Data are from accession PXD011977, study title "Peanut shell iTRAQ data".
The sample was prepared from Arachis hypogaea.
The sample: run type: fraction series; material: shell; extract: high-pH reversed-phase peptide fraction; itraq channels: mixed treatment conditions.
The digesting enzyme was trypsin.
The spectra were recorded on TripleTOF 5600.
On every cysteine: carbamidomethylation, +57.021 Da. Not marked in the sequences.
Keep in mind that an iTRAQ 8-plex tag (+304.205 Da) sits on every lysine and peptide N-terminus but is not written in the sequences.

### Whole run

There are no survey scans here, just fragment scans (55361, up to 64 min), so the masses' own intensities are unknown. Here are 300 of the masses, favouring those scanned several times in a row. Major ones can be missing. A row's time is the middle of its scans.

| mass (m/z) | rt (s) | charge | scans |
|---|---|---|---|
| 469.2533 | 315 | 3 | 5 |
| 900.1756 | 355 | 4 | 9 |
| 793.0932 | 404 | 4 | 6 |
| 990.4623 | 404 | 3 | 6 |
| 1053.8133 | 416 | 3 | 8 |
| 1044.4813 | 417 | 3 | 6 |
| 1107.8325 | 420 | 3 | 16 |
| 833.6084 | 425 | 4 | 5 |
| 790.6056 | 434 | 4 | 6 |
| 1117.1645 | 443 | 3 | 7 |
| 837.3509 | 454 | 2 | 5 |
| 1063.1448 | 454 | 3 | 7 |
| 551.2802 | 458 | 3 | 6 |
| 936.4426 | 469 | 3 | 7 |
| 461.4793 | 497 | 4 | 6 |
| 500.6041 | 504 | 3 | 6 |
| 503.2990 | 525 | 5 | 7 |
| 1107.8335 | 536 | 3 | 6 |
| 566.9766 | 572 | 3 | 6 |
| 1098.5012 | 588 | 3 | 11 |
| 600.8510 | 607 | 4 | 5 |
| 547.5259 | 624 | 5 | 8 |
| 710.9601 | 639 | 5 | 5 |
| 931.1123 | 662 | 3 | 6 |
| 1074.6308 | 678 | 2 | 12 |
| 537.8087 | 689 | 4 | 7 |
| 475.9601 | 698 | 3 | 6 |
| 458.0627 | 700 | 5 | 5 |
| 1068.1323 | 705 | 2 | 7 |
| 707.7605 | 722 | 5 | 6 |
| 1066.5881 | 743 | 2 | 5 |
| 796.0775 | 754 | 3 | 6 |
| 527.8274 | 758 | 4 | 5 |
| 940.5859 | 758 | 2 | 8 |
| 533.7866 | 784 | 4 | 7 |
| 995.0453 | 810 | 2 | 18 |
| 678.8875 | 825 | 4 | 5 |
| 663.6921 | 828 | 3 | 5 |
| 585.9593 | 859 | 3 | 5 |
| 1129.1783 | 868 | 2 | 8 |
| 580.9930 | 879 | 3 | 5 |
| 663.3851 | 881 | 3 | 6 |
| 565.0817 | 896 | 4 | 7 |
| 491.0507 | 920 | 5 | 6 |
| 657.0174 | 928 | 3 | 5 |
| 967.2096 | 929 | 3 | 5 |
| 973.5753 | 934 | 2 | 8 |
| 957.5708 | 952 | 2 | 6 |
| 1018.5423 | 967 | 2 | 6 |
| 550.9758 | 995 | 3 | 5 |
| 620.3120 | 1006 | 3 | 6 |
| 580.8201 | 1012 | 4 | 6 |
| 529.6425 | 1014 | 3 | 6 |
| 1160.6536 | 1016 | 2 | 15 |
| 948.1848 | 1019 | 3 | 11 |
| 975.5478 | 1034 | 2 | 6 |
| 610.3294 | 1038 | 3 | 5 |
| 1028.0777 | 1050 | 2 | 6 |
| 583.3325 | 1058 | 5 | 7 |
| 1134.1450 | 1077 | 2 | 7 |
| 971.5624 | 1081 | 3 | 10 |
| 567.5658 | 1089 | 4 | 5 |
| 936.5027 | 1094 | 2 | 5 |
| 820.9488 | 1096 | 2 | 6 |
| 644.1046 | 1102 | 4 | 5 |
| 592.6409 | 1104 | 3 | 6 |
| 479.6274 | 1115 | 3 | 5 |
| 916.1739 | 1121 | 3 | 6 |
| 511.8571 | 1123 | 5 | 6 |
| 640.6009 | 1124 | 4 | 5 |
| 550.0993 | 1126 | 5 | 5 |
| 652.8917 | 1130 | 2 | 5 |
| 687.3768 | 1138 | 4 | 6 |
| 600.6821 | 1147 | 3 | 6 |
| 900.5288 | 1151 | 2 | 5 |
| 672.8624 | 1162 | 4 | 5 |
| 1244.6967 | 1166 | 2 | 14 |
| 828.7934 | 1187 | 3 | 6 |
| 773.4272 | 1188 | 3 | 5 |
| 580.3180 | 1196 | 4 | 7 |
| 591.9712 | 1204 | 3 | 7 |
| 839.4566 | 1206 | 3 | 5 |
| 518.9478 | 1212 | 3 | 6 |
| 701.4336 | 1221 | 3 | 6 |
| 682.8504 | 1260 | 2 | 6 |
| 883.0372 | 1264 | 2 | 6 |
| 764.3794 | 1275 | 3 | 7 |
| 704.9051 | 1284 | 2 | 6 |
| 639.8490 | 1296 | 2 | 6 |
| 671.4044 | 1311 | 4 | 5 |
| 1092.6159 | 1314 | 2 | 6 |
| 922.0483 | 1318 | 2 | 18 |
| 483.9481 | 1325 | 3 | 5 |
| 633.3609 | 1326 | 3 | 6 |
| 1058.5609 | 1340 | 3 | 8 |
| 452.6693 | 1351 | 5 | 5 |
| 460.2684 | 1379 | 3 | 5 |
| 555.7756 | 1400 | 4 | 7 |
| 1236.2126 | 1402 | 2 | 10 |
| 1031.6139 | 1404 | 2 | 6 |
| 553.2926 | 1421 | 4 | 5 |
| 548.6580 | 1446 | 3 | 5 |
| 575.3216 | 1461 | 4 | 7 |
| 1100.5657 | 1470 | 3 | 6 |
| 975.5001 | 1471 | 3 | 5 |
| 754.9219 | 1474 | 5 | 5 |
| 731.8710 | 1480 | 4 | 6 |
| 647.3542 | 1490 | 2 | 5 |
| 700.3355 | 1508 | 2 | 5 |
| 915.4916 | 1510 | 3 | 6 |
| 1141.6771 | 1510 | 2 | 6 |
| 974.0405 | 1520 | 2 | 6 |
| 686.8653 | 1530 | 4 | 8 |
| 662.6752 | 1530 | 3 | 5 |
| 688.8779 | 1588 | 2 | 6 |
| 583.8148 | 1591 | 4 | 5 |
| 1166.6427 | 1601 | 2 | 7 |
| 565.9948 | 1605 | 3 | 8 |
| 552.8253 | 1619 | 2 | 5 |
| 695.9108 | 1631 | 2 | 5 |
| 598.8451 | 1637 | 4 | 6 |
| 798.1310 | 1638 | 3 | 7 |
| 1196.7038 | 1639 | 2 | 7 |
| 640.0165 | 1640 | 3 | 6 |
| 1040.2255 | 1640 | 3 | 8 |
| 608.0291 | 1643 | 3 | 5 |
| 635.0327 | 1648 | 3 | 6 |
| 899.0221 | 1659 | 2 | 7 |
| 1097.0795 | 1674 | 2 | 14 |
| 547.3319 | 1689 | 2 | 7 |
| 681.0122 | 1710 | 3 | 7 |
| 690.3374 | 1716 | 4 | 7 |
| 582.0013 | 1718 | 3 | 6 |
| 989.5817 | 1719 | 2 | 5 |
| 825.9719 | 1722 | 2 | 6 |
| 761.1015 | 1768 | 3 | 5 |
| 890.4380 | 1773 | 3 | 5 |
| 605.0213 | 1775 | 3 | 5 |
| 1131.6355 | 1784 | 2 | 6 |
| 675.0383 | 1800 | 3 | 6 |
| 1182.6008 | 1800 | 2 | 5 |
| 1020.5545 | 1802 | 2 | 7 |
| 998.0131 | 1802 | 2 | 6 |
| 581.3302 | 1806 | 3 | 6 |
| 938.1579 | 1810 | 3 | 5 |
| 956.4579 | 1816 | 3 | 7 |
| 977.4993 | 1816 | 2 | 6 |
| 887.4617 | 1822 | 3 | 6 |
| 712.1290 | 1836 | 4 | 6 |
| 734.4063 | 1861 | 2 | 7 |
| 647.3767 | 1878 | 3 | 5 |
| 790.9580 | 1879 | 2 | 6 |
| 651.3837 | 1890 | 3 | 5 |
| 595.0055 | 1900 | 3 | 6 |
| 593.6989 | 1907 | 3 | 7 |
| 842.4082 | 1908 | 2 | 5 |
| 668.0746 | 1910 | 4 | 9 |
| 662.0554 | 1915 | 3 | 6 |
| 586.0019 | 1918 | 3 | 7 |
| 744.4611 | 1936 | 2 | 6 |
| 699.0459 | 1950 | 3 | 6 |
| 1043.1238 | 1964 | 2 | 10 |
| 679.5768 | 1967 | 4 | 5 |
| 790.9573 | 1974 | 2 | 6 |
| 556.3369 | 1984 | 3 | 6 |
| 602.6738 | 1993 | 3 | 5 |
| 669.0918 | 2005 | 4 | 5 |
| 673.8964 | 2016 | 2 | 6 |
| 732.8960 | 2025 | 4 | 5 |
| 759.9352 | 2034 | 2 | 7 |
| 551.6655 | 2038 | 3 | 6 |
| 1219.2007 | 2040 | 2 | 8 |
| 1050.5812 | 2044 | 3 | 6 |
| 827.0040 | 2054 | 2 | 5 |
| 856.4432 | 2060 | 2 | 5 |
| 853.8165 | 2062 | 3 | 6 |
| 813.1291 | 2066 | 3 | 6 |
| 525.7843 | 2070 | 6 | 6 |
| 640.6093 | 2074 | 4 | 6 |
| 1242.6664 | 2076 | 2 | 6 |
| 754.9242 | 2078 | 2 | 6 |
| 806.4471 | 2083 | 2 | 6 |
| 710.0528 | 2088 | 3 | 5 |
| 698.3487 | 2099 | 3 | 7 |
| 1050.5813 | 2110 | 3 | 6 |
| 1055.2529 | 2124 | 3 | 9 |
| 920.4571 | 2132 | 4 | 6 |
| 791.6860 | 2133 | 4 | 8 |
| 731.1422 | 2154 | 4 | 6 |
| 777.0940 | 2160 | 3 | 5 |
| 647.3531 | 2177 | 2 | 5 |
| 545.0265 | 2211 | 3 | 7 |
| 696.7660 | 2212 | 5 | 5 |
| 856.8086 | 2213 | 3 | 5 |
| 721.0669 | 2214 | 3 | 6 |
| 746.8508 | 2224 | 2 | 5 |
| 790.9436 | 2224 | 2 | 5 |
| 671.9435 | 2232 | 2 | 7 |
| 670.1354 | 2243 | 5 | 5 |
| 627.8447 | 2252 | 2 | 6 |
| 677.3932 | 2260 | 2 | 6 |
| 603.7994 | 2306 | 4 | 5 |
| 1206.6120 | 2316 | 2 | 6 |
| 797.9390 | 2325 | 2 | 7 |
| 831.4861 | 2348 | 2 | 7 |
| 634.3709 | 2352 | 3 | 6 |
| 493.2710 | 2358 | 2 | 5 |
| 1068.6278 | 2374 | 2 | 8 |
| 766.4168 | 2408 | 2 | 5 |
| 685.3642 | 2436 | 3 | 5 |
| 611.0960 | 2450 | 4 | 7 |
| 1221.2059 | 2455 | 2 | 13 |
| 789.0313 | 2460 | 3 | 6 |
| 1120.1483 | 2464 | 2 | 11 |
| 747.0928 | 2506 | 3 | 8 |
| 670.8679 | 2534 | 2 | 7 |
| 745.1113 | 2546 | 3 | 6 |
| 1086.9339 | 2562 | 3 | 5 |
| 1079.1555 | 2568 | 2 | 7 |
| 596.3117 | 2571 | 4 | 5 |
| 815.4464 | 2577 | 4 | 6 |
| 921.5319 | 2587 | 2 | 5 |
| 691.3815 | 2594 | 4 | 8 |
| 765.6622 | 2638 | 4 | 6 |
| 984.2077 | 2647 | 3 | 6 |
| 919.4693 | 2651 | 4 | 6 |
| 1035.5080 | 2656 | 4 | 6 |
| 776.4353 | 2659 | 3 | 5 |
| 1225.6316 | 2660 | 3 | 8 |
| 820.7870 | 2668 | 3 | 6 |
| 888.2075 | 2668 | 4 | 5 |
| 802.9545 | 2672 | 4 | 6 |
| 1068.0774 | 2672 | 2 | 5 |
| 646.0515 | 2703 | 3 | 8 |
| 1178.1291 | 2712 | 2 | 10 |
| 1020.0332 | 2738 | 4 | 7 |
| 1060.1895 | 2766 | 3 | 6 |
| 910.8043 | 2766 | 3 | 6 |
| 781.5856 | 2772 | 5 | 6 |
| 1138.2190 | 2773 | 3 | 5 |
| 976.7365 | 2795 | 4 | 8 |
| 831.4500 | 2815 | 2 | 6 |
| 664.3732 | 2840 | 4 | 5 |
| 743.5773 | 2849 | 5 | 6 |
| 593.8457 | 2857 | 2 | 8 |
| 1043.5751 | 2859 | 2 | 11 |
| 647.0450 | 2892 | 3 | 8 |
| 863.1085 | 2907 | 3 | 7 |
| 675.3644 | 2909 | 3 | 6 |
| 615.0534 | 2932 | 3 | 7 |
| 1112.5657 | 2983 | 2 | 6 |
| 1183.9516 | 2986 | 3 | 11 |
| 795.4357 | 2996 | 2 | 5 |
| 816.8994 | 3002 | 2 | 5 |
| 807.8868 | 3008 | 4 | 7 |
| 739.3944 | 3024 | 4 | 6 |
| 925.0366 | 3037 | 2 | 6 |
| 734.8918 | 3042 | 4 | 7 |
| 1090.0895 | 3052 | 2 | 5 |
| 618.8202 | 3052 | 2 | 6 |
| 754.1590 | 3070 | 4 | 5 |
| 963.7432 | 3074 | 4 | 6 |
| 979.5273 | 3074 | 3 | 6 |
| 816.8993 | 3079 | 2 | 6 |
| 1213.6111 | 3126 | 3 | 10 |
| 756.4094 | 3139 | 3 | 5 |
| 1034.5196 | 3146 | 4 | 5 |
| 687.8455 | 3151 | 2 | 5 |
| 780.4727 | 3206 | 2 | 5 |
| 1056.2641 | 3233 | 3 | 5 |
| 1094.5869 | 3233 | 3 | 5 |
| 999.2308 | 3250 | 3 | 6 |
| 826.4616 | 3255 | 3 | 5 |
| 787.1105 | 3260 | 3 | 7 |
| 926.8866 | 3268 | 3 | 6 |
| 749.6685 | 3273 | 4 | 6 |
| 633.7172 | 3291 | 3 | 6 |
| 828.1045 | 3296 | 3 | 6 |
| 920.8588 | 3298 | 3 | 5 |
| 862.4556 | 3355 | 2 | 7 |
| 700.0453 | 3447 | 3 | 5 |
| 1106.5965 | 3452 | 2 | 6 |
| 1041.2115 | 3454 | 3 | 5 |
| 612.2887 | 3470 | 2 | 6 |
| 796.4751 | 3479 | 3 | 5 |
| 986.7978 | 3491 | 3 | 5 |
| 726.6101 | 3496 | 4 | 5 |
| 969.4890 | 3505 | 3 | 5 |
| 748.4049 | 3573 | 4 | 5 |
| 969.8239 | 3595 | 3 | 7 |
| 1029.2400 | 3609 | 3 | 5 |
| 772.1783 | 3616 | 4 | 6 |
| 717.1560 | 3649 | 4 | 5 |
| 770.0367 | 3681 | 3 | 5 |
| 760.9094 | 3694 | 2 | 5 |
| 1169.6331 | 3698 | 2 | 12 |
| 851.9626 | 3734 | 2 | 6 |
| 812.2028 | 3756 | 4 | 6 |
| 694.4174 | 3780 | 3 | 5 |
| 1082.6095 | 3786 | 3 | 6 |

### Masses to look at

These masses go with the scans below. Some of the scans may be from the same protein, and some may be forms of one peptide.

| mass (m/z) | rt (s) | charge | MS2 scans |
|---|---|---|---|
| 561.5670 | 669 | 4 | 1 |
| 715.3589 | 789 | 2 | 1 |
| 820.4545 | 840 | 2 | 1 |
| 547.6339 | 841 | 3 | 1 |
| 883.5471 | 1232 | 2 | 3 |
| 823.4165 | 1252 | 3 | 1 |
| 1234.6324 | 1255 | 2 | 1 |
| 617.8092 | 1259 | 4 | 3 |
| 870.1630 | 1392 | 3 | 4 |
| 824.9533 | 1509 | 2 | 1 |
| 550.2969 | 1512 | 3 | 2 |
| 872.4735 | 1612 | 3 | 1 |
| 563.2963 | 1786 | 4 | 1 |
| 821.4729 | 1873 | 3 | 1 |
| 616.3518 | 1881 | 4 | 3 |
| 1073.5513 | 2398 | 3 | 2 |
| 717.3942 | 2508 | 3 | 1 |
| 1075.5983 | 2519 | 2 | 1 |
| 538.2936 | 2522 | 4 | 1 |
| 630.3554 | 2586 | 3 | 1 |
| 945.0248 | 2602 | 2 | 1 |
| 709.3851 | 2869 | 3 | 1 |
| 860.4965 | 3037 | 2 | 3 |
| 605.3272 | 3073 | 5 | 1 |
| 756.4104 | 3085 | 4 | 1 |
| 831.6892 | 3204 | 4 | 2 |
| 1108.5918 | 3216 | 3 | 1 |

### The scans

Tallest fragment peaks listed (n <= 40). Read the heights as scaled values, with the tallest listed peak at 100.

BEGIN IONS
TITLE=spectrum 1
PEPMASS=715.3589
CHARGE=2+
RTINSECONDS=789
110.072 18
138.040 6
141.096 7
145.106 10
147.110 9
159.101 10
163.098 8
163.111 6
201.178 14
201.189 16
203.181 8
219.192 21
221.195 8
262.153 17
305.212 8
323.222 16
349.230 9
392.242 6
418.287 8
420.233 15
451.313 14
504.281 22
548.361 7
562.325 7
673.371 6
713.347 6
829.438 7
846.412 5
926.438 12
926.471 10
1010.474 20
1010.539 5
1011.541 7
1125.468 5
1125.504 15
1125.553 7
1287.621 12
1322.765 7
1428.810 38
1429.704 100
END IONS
Peptide matches:
  DYEVDLESR (0.40)
Protein: SHSP domain-containing protein (Ahy_B02g060438, A0A445AIH0), if the peptide is right
Fragment ions:
- y2, 262.153
- cleaved tag, 305.212
- a1, 392.242
- b1, 420.233
- y4, 504.281
- b5, 926.438
- y8, 1010.474
- p, 1429.704

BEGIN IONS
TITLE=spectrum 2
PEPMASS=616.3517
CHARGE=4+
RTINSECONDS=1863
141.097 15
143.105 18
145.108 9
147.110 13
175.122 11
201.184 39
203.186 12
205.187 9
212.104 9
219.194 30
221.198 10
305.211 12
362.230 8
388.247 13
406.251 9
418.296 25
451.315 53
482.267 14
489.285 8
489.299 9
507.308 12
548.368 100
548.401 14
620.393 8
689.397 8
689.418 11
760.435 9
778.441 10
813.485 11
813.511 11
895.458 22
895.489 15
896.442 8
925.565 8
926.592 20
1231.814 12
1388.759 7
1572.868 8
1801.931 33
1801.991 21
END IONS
Peptide matches:
  TTLSAEPIRDLANDLPK (0.90)
Protein: Cysteine synthase (Ahy_B02g057294, A0A445ABL5)
Fragment ions:
- cleaved tag, 305.211
- b1, 406.251
- y1, 451.315
- int(PIRD), 482.267
- b2-H2O, 489.299
- b2, 507.308
- y2, 548.368
- b3, 620.393
- b4-H2O, 689.418
- b5-H2O, 760.435
- b12-NH3²⁺, 778.441
- b10, 1388.759
- b12, 1572.868
- b14, 1801.931

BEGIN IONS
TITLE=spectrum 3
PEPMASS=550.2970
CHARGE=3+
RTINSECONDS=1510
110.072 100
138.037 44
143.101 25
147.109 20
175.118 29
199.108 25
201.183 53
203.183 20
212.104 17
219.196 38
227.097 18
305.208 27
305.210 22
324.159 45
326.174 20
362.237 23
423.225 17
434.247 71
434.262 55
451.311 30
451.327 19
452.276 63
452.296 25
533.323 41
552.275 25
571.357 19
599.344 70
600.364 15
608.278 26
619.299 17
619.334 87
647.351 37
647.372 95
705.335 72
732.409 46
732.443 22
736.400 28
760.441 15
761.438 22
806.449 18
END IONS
Peptide matches:
  GAEGILVPGGFGDR (0.90)
Protein: CTP synthase (Ahy_A01g004014, A0A445EUK3)
Fragment ions:
- y1, 175.118
- cleaved tag, 305.210
- b1, 362.237
- y6, 608.278
- b4, 619.334
- y7, 705.335
- b5, 732.409

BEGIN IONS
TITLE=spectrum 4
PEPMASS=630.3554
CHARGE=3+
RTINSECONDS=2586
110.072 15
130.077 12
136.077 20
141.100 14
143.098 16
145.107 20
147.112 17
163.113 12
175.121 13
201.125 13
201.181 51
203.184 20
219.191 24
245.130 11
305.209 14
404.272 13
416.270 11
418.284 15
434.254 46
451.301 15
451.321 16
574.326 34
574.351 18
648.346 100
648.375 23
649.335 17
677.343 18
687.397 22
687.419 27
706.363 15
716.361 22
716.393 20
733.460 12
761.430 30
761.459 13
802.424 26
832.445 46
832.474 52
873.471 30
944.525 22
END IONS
Peptide matches:
  EVDLALAADLGTLQR (0.99)
Protein: Delta(3,5)-Delta(2,4)-dienoyl-CoA isomerase (Ahy_B09g099411, A0A444XTN5)
Fragment ions:
- y1, 175.121
- y3, 416.270
- b1, 434.254
- y5, 574.326
- b3, 648.346
- y6, 687.419
- b4, 761.430
- b5, 832.474
- y8, 873.471
- y9, 944.525

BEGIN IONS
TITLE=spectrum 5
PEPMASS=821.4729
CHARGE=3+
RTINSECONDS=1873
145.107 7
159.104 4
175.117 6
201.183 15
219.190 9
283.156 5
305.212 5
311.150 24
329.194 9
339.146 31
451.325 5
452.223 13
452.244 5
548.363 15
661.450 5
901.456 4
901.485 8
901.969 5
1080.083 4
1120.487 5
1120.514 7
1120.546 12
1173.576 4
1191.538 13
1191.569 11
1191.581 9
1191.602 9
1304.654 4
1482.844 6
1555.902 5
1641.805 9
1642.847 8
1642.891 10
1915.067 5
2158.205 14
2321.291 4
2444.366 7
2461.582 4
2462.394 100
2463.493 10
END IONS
Peptide matches:
  TTLSAEPIRDLANDLPK (0.60)
  LHTILTSRDSMQNIPK (0.10)
Protein: Cysteine synthase (Ahy_B02g057294, A0A445ABL5), if the peptide is right
Fragment ions (first sequence):
- cleaved tag, 305.212
- y1, 451.325
- y2, 548.363
- y3, 661.450
- b14²⁺, 901.485
- y11, 1555.902
- b15, 1915.067
- p, 2462.394

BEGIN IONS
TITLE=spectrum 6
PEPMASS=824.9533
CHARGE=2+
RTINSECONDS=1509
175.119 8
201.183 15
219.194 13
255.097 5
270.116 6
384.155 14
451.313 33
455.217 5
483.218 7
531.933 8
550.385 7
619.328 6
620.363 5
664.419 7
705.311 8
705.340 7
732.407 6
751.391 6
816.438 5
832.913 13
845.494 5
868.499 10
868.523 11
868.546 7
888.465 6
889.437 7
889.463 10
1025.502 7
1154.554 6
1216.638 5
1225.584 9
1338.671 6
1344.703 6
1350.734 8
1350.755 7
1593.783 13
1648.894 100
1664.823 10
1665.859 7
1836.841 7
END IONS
Same neutral mass as scan 3, in a different charge state and at about the same time. Shared peaks include scan 3's b4, b5, y1 and y7.
Peptide matches:
  GAEGILVPGGFGDR (0.90)
Protein: CTP synthase (Ahy_A01g004014, A0A445EUK3)
Fragment ions:
- y1, 175.119
- b4, 619.328
- y7, 705.340
- b5, 732.407
- p-NH3²⁺, 816.438
- b6, 845.494
- y12, 1216.638
- p, 1648.894

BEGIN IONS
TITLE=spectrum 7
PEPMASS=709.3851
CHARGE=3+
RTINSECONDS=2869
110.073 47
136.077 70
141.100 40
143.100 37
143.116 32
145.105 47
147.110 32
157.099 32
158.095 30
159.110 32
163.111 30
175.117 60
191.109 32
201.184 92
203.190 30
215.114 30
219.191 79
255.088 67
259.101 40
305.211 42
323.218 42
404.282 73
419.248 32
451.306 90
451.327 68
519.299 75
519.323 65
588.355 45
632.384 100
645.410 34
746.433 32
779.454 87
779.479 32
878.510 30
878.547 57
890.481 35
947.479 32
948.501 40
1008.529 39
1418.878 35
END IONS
Peptide matches:
  VDIFVMGIGSGGTVTGVGR (0.90)
Protein: Cysteine synthase (Ahy_B02g057294, A0A445ABL5)
Fragment ions:
- y1-NH3, 158.095
- y1, 175.117
- y2-NH3, 215.114
- int(GSGG), 259.101
- cleaved tag, 305.211
- b1, 404.282
- b2, 519.299
- y6, 588.355
- b3, 632.384
- b4, 779.454
- b5, 878.510
- y10, 890.481
- y11, 947.479

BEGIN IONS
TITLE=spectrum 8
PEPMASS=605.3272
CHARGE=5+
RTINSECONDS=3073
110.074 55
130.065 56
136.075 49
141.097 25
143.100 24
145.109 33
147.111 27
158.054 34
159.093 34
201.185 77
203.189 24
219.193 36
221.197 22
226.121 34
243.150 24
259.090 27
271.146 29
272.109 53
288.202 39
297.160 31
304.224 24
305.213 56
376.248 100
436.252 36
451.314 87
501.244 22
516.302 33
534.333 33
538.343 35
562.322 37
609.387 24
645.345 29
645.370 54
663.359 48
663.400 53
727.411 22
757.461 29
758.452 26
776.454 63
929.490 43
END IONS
Peptide matches:
  AWTILAGMTAPQAAGVIHSDFEK (0.60)
Protein: Obg-like ATPase 1 (Ahy_B03g064756, A0A445A0D4), if the peptide is right
Fragment ions:
- imm. H, 110.074
- imm. W, 159.093
- b1, 376.248
- y1, 451.314
- a2, 534.333
- b2, 562.322
- b3-H2O, 645.370
- b3, 663.359
- y3, 727.411
- b4-H2O, 758.452
- b4, 776.454
- y5, 929.490

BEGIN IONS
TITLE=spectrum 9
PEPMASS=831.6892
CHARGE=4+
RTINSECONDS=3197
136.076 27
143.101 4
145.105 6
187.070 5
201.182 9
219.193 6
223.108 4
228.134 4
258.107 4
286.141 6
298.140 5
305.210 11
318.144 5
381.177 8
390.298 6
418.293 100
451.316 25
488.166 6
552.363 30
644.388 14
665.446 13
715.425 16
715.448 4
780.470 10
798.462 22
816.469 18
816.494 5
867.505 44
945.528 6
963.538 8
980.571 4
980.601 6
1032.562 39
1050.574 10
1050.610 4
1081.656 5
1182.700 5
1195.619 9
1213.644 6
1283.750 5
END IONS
Peptide matches:
  LPEATFSYLDDAGEVQTTTISDLTK (0.99)
Protein: Glutaredoxin-dependent peroxiredoxin (Ahy_B08g094400, A0A444Y8S7)
Fragment ions:
- imm. Y, 136.076
- int(DA), 187.070
- int(VQ), 228.134
- int(AGE), 258.107
- int(GEV), 286.141
- int(PEA), 298.140
- cleaved tag, 305.210
- a1, 390.298
- b1, 418.293
- y1, 451.316
- y2, 552.363
- b3, 644.388
- y3, 665.446
- b4, 715.425
- y4, 780.470
- b5-H2O, 798.462
- b5, 816.469
- y5, 867.505
- b6-H2O, 945.528
- b6, 963.538
- y6, 980.601
- b7-H2O, 1032.562
- b7, 1050.574
- y7, 1081.656
- y8, 1182.700
- b8-H2O, 1195.619
- b8, 1213.644
- y9, 1283.750

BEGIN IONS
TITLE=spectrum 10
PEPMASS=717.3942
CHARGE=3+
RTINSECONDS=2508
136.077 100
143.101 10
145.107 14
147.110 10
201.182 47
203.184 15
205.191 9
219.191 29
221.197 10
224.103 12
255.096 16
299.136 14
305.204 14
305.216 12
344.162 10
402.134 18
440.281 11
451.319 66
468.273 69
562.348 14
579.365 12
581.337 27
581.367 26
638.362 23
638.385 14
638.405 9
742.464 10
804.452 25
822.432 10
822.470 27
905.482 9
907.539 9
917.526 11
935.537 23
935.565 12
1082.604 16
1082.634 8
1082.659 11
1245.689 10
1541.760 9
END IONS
Peptide matches:
  YLGPSLFYYYQK (0.99)
Protein: alanine--glyoxylate transaminase (Ahy_B03g063470, A0A444ZX92)
Fragment ions:
- imm. Y, 136.077
- cleaved tag, 305.216
- a1, 440.281
- y1, 451.319
- b1, 468.273
- y2-NH3, 562.348
- y2, 579.365
- b2, 581.367
- b3, 638.385
- b5-H2O, 804.452
- b5, 822.470
- b6-H2O, 917.526
- b6, 935.537
- b7, 1082.604
- b8, 1245.689

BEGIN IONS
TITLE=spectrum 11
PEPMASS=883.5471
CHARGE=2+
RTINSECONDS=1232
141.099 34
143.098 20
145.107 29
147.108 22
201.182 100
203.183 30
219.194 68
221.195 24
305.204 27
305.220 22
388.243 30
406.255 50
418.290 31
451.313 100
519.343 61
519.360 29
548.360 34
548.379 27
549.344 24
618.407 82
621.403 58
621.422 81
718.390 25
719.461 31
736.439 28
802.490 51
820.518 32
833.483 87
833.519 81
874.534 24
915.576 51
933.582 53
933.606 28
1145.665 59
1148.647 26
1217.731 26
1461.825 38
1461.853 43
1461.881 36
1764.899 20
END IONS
Peptide matches:
  TIVTTLPN[Deamidated]GIK (0.99)
Protein: a variant or close relative of Complex III subunit II (Ahy_B03g066122, A0A445A372)
Fragment ions:
- b1, 406.255
- y1, 451.313
- b2, 519.343
- b3, 618.407
- y3, 621.422
- b4, 719.461
- y4, 736.439
- b5-H2O, 802.490
- b5, 820.518
- y5, 833.519
- p-H2O²⁺, 874.534
- b6-H2O, 915.576
- b6, 933.582
- b8, 1145.665

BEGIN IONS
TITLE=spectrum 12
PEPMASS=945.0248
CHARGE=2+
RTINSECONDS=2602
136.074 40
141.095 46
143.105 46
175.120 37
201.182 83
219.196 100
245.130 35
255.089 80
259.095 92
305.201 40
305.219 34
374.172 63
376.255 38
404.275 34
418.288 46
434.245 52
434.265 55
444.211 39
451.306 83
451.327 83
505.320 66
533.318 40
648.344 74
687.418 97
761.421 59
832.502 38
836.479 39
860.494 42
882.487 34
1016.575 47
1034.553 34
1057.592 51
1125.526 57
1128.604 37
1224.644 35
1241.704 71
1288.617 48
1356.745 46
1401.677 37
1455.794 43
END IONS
Same neutral mass as scan 4, at another charge and at about the same time. The peaks in common include scan 4's b1, b3, b4, y1 and y6.
Peptide matches:
  EVDLALAADLGTLQR (0.99)
Protein: Delta(3,5)-Delta(2,4)-dienoyl-CoA isomerase (Ahy_B09g099411, A0A444XTN5)
Fragment ions:
- y1, 175.120
- b1, 434.245
- a2, 505.320
- b2, 533.318
- b3, 648.344
- y6, 687.418
- b4, 761.421
- b7, 1016.575
- y10, 1057.592
- y11, 1128.604
- y12, 1241.704
- y13, 1356.745
- y14, 1455.794

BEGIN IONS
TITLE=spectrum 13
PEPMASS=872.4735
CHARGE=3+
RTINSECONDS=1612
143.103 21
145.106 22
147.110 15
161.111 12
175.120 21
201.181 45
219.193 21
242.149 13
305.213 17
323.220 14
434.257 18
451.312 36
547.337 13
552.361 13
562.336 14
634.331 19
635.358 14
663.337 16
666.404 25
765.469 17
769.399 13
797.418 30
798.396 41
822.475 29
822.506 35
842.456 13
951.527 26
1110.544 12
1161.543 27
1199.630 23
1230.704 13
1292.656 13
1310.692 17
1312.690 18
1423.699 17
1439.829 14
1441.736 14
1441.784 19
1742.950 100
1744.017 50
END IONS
Peptide matches:
  SN[Deamidated]QYPNTSLIQIEGVNTK (0.50)
  SNQ[Deamidated]YPNTSLIQIEGVNTK (0.15)
  SNQYPN[Deamidated]TSLIQIEGVNTK (0.05)
Protein: 60S ribosomal protein (Ahy_B07g087851, A0A444YD31), if the peptide is right
Fragment ions (first sequence):
- cleaved tag, 305.213
- y1, 451.312
- y2, 552.361
- y3, 666.404
- y4, 765.469
- b4, 798.396
- y5, 822.506
- y6, 951.527
- b7, 1110.544
- b9-H2O, 1292.656
- b10, 1423.699

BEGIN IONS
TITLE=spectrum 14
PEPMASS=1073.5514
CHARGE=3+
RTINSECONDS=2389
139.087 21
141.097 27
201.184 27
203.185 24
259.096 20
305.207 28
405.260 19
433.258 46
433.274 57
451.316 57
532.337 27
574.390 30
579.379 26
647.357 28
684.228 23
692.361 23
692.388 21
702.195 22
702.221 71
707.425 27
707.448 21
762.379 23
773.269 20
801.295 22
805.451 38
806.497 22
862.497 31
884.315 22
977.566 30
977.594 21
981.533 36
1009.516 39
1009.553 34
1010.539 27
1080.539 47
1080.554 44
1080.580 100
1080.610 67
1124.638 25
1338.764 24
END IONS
Peptide matches: none found

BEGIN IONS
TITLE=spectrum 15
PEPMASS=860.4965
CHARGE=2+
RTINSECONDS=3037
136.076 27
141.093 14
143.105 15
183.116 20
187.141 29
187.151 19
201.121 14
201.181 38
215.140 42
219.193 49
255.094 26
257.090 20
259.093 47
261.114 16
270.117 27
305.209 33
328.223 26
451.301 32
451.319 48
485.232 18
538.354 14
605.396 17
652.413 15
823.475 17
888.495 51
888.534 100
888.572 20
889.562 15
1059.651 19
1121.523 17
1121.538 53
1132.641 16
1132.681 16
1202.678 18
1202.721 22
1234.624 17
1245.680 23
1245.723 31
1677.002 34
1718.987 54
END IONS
Peptide matches: no reliable match

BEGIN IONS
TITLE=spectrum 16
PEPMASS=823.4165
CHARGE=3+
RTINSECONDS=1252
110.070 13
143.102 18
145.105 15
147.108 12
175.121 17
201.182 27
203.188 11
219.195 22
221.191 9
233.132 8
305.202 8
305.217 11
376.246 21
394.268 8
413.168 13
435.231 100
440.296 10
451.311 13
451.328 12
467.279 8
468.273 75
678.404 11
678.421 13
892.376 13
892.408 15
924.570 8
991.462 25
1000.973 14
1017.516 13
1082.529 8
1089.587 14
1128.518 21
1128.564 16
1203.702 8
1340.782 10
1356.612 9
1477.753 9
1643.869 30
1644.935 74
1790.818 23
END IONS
Peptide matches:
  YPIPEGEIHHVMNPDPYR (0.90)
Protein: alanine--glyoxylate transaminase (Ahy_B03g063470, A0A444ZX92)
Fragment ions:
- imm. H, 110.070
- y1, 175.121
- y3, 435.231
- b1, 468.273
- b3, 678.404
- y7, 892.408
- y8, 991.462
- y17²⁺, 1000.973
- b15²⁺, 1017.516
- y9, 1128.518
- b10, 1477.753
- y15, 1790.818

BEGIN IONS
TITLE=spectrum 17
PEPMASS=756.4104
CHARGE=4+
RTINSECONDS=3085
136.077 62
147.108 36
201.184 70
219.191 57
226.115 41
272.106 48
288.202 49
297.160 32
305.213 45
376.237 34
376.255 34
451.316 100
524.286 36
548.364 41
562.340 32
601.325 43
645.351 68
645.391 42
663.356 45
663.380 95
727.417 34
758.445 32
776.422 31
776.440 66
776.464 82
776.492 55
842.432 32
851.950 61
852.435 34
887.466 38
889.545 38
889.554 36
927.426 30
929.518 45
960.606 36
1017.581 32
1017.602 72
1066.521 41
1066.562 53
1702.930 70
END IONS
Peptide matches:
  AWTILAGMTAPQAAGVIHSDFEK (0.99)
Protein: Obg-like ATPase 1 (Ahy_B03g064756, A0A445A0D4)
Fragment ions:
- cleaved tag, 305.213
- b1, 376.255
- y1, 451.316
- int(PQAAGV), 524.286
- b2, 562.340
- b3, 663.380
- y3, 727.417
- b4-H2O, 758.445
- b4, 776.464
- y13²⁺, 851.950
- y14²⁺, 887.466
- b5, 889.545
- b7, 1017.602
- y6, 1066.562
- y13, 1702.930

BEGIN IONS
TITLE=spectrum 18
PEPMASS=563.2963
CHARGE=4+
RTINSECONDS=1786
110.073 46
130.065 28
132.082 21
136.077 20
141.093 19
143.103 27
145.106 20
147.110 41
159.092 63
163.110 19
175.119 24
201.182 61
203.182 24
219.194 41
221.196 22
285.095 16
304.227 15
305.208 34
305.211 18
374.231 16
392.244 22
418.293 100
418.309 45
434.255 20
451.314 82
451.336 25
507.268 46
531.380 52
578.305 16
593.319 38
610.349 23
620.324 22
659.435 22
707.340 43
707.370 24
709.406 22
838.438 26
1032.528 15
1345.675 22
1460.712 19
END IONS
Peptide matches:
  SDAEIATIIGHEVGHAVAR (0.95)
Protein: Peptidase M48 domain-containing protein (Ahy_B06g085574, A0A444YV01)
Fragment ions:
- imm. H, 110.073
- y1, 175.119
- cleaved tag, 305.211
- b1, 392.244
- b2, 507.268
- b3, 578.305
- y6-NH3, 593.319
- y6, 610.349
- y18³⁺, 620.324
- b4, 707.340
- y14-NH3²⁺, 707.370
- y7, 709.406
- y8, 838.438
- y10, 1032.528

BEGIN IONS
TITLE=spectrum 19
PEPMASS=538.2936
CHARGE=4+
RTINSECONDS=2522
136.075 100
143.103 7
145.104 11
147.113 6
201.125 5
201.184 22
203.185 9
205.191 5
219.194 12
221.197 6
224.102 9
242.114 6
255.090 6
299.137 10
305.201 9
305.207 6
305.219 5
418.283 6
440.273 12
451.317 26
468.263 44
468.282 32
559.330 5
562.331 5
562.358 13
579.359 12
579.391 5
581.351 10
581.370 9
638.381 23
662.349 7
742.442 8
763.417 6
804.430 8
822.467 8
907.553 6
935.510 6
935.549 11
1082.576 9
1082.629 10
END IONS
Same neutral mass as scan 10, in a different charge state and at about the same time. Shared peaks include scan 10's b1, b3, b5, b6 and y1.
Peptide matches:
  YLGPSLFYYYQK (0.99)
Protein: alanine--glyoxylate transaminase (Ahy_B03g063470, A0A444ZX92)
Fragment ions:
- imm. Y, 136.075
- int(SL), 201.125
- int(GPS-H2O), 224.102
- int(GPS), 242.114
- y1, 451.317
- b1, 468.282
- y2-NH3, 562.358
- b2, 581.351
- b3, 638.381
- y3, 742.442
- b5, 822.467
- a6, 907.553
- b6, 935.549
- b7, 1082.629

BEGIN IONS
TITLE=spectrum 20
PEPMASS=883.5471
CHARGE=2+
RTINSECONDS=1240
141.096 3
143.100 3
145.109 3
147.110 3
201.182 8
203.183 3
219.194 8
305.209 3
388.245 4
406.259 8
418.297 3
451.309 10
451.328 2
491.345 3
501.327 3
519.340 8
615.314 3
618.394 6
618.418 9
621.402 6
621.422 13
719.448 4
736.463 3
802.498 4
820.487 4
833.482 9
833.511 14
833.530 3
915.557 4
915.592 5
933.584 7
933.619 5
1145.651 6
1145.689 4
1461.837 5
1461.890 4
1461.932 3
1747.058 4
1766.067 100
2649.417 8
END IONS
Same precursor as scan 11 and at about the same time. Shared peaks include that scan's b1, b2, b3, b4, b6, b8, y3 and y5.
Peptide matches:
  TIVTTLPN[Deamidated]GIK (0.99)
Protein: a variant or close relative of Complex III subunit II (Ahy_B03g066122, A0A445A372)
Fragment ions:
- cleaved tag, 305.209
- b1, 406.259
- a2, 491.345
- b2-H2O, 501.327
- b2, 519.340
- b3, 618.418
- y3, 621.422
- b4, 719.448
- y4, 736.463
- b5-H2O, 802.498
- y5, 833.511
- b6-H2O, 915.592
- b6, 933.584
- b8, 1145.689

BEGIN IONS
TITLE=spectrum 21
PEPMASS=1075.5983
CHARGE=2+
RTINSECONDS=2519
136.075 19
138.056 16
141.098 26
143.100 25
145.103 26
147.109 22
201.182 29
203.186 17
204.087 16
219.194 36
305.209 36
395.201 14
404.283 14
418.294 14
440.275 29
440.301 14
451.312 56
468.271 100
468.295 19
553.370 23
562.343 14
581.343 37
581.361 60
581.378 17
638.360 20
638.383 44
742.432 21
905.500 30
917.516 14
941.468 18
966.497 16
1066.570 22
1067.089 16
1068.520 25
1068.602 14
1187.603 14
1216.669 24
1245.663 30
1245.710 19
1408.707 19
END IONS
Same neutral mass as scan 10, in a different charge state and at about the same time. The peaks in common include scan 10's b1, b2, b3, b8 and y1.
Peptide matches:
  YLGPSLFYYYQK (0.99)
Protein: alanine--glyoxylate transaminase (Ahy_B03g063470, A0A444ZX92)
Fragment ions:
- imm. Y, 136.075
- cleaved tag, 305.209
- a1, 440.275
- y1, 451.312
- b1, 468.271
- a2, 553.370
- y2-NH3, 562.343
- b2, 581.361
- b3, 638.383
- y3, 742.432
- y4, 905.500
- b6-H2O, 917.516
- p-H2O²⁺, 1066.570
- p-NH3²⁺, 1067.089
- b8, 1245.663
- b9, 1408.707

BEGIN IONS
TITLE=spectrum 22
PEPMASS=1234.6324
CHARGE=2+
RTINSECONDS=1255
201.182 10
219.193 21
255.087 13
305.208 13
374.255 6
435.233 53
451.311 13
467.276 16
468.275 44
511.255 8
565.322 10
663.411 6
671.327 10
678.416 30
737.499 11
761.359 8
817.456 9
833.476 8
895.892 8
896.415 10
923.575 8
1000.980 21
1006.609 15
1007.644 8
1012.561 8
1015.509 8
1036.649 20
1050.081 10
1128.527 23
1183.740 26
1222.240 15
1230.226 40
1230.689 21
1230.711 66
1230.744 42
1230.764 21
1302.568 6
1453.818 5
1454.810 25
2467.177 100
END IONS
The same neutral mass as scan 16, at another charge and at about the same time. Recurring here: that scan's b1, b3, y3, y9 and y17²⁺.
Peptide matches:
  YPIPEGEIHHVMNPDPYR (0.90)
Protein: alanine--glyoxylate transaminase (Ahy_B03g063470, A0A444ZX92)
Fragment ions:
- y3, 435.233
- b1, 468.275
- b2, 565.322
- b3, 678.416
- y6, 761.359
- y17²⁺, 1000.980
- y9, 1128.527

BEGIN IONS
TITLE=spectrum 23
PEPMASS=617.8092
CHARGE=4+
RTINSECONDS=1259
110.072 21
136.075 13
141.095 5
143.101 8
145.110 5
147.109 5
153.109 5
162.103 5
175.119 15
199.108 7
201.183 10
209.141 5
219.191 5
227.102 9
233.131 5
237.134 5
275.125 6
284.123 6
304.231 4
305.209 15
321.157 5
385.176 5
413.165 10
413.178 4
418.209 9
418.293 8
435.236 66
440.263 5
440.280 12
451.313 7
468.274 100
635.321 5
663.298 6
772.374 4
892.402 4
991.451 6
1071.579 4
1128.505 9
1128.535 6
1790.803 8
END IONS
Same neutral mass as scan 16, in a different charge state and at about the same time. The peaks in common include that scan's b1, y1, y3, y7, y8, y9 and y15.
Peptide matches:
  YPIPEGEIHHVMNPDPYR (0.90)
Protein: alanine--glyoxylate transaminase (Ahy_B03g063470, A0A444ZX92)
Fragment ions:
- imm. H, 110.072
- imm. Y, 136.075
- y1, 175.119
- int(PE-CO), 199.108
- int(HV-CO), 209.141
- int(PE), 227.102
- int(HV), 237.134
- int(HH), 275.125
- int(PEG), 284.123
- y2-NH3, 321.157
- int(PEGE), 413.165
- y3-NH3, 418.209
- y3, 435.236
- a1, 440.280
- b1, 468.274
- y16³⁺, 635.321
- y7, 892.402
- y8, 991.451
- y9, 1128.535
- y15, 1790.803

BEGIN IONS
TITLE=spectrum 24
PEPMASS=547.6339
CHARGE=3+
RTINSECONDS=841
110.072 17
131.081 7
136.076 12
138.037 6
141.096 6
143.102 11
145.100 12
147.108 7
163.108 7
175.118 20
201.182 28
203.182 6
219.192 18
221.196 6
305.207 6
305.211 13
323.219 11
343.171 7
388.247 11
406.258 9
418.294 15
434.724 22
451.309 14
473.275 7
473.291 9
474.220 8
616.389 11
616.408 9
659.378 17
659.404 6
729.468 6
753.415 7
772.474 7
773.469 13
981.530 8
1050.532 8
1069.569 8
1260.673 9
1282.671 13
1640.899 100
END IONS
Peptide matches:
  RYEDISVLGQR at M+1 (0.99)
Protein: Complex III subunit 9 (Ahy_A06g028204, A0A445CQN5)
Fragment ions:
- imm. Y, 136.076
- y1, 175.118
- cleaved tag, 305.211
- y3-NH3, 343.171
- b4²⁺, 434.724
- y4, 473.291
- y6, 659.378
- b3, 753.415
- y7, 772.474
- b5, 981.530
- b6-H2O, 1050.532

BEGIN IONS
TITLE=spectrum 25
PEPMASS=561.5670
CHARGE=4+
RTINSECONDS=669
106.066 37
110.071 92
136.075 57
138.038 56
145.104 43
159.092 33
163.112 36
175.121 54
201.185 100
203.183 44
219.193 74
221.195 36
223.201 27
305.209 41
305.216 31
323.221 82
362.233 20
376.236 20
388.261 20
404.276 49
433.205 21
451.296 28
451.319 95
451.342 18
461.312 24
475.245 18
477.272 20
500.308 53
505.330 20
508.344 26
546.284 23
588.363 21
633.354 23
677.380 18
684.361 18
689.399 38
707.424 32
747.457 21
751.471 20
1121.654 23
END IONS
Peptide matches:
  TVTAPTYGWQGARPK at M+2 (0.25)
  TVTAPTYGWQ[Deamidated]GARPK at M+1 (0.10)
Protein: RING-type E3 ubiquitin transferase (Ahy_A10g047014, A0A445B1C0), if the peptide is right
Fragment ions (first sequence):
- imm. Y, 136.075
- imm. W, 159.092
- y4²⁺, 388.261
- y1, 451.319
- b2, 505.330
- b3-H2O, 588.363

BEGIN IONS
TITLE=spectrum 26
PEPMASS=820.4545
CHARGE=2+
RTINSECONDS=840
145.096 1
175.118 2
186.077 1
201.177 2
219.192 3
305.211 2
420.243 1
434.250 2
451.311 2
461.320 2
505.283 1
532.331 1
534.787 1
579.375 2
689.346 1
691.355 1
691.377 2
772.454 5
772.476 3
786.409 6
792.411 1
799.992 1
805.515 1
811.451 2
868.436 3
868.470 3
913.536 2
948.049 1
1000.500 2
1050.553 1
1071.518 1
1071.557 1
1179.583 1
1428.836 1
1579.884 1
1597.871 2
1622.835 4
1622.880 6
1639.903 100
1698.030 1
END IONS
Peptide matches:
  RYEDISVLGQR (0.90)
Protein: Complex III subunit 9 (Ahy_A06g028204, A0A445CQN5)
Fragment ions:
- y1, 175.118
- cleaved tag, 305.211
- b1, 461.320
- b6²⁺, 534.787
- y7, 772.476
- p-H2O²⁺, 811.451
- b4, 868.436
- b6-H2O, 1050.553
- y10, 1179.583
- p, 1639.903

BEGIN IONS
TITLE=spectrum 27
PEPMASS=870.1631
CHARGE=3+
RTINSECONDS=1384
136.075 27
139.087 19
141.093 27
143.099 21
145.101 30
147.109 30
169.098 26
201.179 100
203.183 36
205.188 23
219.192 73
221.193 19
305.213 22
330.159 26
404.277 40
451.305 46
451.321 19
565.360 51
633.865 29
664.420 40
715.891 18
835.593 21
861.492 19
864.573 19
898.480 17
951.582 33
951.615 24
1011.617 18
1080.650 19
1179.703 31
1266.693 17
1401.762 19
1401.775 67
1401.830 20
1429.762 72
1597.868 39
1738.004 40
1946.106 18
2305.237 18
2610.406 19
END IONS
Peptide matches:
  VKDEEGYPAFSLVNK (0.99)
Protein: Ricin B lectin domain-containing protein (Ahy_B06g084328, A0A444YRM3)
Fragment ions:
- imm. Y, 136.075
- cleaved tag, 305.213
- b1, 404.277
- y1, 451.321
- y2, 565.360
- b6²⁺, 633.865
- y3, 664.420
- b3, 951.615
- y6, 1011.617
- b4, 1080.650
- y8, 1179.703
- b6, 1266.693
- a7, 1401.775
- b7, 1429.762
- b9, 1597.868

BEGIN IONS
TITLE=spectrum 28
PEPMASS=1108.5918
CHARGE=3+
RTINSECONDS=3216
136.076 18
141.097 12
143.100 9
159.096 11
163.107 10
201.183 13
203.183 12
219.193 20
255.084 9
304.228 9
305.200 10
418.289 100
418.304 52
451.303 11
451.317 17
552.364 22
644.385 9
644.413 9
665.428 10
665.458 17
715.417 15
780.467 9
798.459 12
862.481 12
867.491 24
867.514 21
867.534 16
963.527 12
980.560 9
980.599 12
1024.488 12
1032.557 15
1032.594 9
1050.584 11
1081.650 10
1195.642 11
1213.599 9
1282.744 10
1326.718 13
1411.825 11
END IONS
Same neutral mass as scan 9, in a different charge state and at about the same time. Shared peaks include scan 9's b7, y1, y2, y3, y4, y5, y6 and y7.
Peptide matches:
  LPEATFSYLDDAGEVQTTTISDLTK (0.99)
Protein: Glutaredoxin-dependent peroxiredoxin (Ahy_B08g094400, A0A444Y8S7)
Fragment ions:
- imm. Y, 136.076
- b1, 418.289
- y1, 451.317
- y2, 552.364
- b3, 644.385
- y3, 665.458
- b4, 715.417
- y4, 780.467
- b5-H2O, 798.459
- y5, 867.514
- b6, 963.527
- y6, 980.599
- b7-H2O, 1032.557
- b7, 1050.584
- y7, 1081.650
- b8-H2O, 1195.642
- b9, 1326.718

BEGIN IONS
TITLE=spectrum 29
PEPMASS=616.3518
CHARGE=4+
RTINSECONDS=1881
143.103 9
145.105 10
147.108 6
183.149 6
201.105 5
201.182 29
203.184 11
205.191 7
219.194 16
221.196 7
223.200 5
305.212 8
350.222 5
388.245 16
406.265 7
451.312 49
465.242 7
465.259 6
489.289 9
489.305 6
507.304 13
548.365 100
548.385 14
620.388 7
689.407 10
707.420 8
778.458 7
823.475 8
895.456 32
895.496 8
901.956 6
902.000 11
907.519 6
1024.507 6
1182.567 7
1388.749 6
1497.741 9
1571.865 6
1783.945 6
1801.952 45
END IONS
Same precursor as scan 2 and at about the same time. The peaks in common include that scan's b2, b3, b10, b14, y1 and y2.
Peptide matches:
  TTLSAEPIRDLANDLPK (0.99)
Protein: Cysteine synthase (Ahy_B02g057294, A0A445ABL5)
Fragment ions:
- cleaved tag, 305.212
- b1, 406.265
- y1, 451.312
- b2-H2O, 489.305
- b2, 507.304
- y2, 548.365
- b3, 620.388
- b4-H2O, 689.407
- b4, 707.420
- b5, 778.458
- b10, 1388.749
- b14-H2O, 1783.945
- b14, 1801.952

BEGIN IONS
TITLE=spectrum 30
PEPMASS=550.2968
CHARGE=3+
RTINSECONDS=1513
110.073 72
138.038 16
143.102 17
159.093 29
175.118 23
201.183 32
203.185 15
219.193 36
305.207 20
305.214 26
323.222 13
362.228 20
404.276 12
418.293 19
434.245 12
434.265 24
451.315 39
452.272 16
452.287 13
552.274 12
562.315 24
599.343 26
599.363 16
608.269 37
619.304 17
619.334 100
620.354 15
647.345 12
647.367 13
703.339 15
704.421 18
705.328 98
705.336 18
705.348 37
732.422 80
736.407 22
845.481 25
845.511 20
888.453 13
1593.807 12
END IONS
The same precursor as scan 3 and at about the same time. Recurring here: that scan's b1, b4, b5, y1, y6 and y7.
Peptide matches:
  GAEGILVPGGFGDR (0.99)
Protein: CTP synthase (Ahy_A01g004014, A0A445EUK3)
Fragment ions:
- y1, 175.118
- cleaved tag, 305.214
- b1, 362.228
- b3, 562.315
- y6, 608.269
- b4, 619.334
- a5, 704.421
- y7, 705.328
- b5, 732.422
- b6, 845.511

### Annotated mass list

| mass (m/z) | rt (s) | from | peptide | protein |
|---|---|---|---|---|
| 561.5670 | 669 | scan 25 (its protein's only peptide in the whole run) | TVTAPTYGWQGARPK at M+2 (only a guess) | RING-type E3 ubiquitin transferase (A0A445B1C0), if the peptide is right (rests on one peptide) |
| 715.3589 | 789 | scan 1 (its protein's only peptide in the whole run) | DYEVDLESR (only a guess) | SHSP domain-containing protein (A0A445AIH0), if the peptide is right (rests on one peptide) |
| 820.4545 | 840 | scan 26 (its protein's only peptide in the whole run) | RYEDISVLGQR | Complex III subunit 9 (A0A445CQN5) (rests on one peptide) |
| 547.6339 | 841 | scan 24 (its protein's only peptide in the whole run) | RYEDISVLGQR at M+1 | Complex III subunit 9 (A0A445CQN5) (rests on one peptide) |
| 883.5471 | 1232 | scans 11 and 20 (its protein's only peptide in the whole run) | TIVTTLPN[Deamidated]GIK | a variant or close relative of Complex III subunit II (A0A445A372) (rests on one peptide) |
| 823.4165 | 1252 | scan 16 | YPIPEGEIHHVMNPDPYR | alanine--glyoxylate transaminase (A0A444ZX92) |
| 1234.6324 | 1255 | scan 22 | YPIPEGEIHHVMNPDPYR | alanine--glyoxylate transaminase (A0A444ZX92) |
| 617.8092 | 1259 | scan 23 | YPIPEGEIHHVMNPDPYR | alanine--glyoxylate transaminase (A0A444ZX92) |
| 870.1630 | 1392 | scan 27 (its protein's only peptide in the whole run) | VKDEEGYPAFSLVNK | Ricin B lectin domain-containing protein (A0A444YRM3) (rests on one peptide) |
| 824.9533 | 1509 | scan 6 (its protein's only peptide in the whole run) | GAEGILVPGGFGDR | CTP synthase (A0A445EUK3) (rests on one peptide) |
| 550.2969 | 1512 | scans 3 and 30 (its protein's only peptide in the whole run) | GAEGILVPGGFGDR | CTP synthase (A0A445EUK3) (rests on one peptide) |
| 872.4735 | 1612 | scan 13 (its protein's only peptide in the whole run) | SN[Deamidated]QYPNTSLIQIEGVNTK (uncertain) | 60S ribosomal protein (A0A444YD31), if the peptide is right (rests on one peptide) |
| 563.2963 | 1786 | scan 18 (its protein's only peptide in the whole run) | SDAEIATIIGHEVGHAVAR | Peptidase M48 domain-containing protein (A0A444YV01) (rests on one peptide) |
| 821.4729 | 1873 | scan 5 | TTLSAEPIRDLANDLPK (uncertain) | Cysteine synthase (A0A445ABL5), if the peptide is right |
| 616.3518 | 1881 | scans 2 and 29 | TTLSAEPIRDLANDLPK | Cysteine synthase (A0A445ABL5) |
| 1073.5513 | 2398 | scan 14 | unlabelled | - |
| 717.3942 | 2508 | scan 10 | YLGPSLFYYYQK | alanine--glyoxylate transaminase (A0A444ZX92) |
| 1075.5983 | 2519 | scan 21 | YLGPSLFYYYQK | alanine--glyoxylate transaminase (A0A444ZX92) |
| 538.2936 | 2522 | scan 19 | YLGPSLFYYYQK | alanine--glyoxylate transaminase (A0A444ZX92) |
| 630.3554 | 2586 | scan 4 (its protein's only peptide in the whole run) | EVDLALAADLGTLQR | Delta(3,5)-Delta(2,4)-dienoyl-CoA isomerase (A0A444XTN5) (rests on one peptide) |
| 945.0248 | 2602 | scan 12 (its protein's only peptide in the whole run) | EVDLALAADLGTLQR | Delta(3,5)-Delta(2,4)-dienoyl-CoA isomerase (A0A444XTN5) (rests on one peptide) |
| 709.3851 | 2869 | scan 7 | VDIFVMGIGSGGTVTGVGR | Cysteine synthase (A0A445ABL5) |
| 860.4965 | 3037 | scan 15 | unlabelled | - |
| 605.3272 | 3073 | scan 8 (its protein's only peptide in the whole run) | AWTILAGMTAPQAAGVIHSDFEK (uncertain) | Obg-like ATPase 1 (A0A445A0D4), if the peptide is right (rests on one peptide) |
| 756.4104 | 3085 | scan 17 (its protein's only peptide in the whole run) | AWTILAGMTAPQAAGVIHSDFEK | Obg-like ATPase 1 (A0A445A0D4) (rests on one peptide) |
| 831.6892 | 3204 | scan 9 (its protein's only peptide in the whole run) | LPEATFSYLDDAGEVQTTTISDLTK | Glutaredoxin-dependent peroxiredoxin (A0A444Y8S7) (rests on one peptide) |
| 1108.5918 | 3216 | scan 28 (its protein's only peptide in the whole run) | LPEATFSYLDDAGEVQTTTISDLTK | Glutaredoxin-dependent peroxiredoxin (A0A444Y8S7) (rests on one peptide) |

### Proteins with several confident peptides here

- Scans 2, 7 and 29: 2 peptides of Cysteine synthase (Ahy_B02g057294, A0A445ABL5). These scans cover residues 44-60 and 231-249 of its 382 residues. Scan 5 may belong here too.
- Scans 10, 16, 19, 21, 22 and 23: 2 peptides of alanine--glyoxylate transaminase (Ahy_B03g063470, A0A444ZX92). These scans cover residues 68-79 and 210-227 of its 478 residues.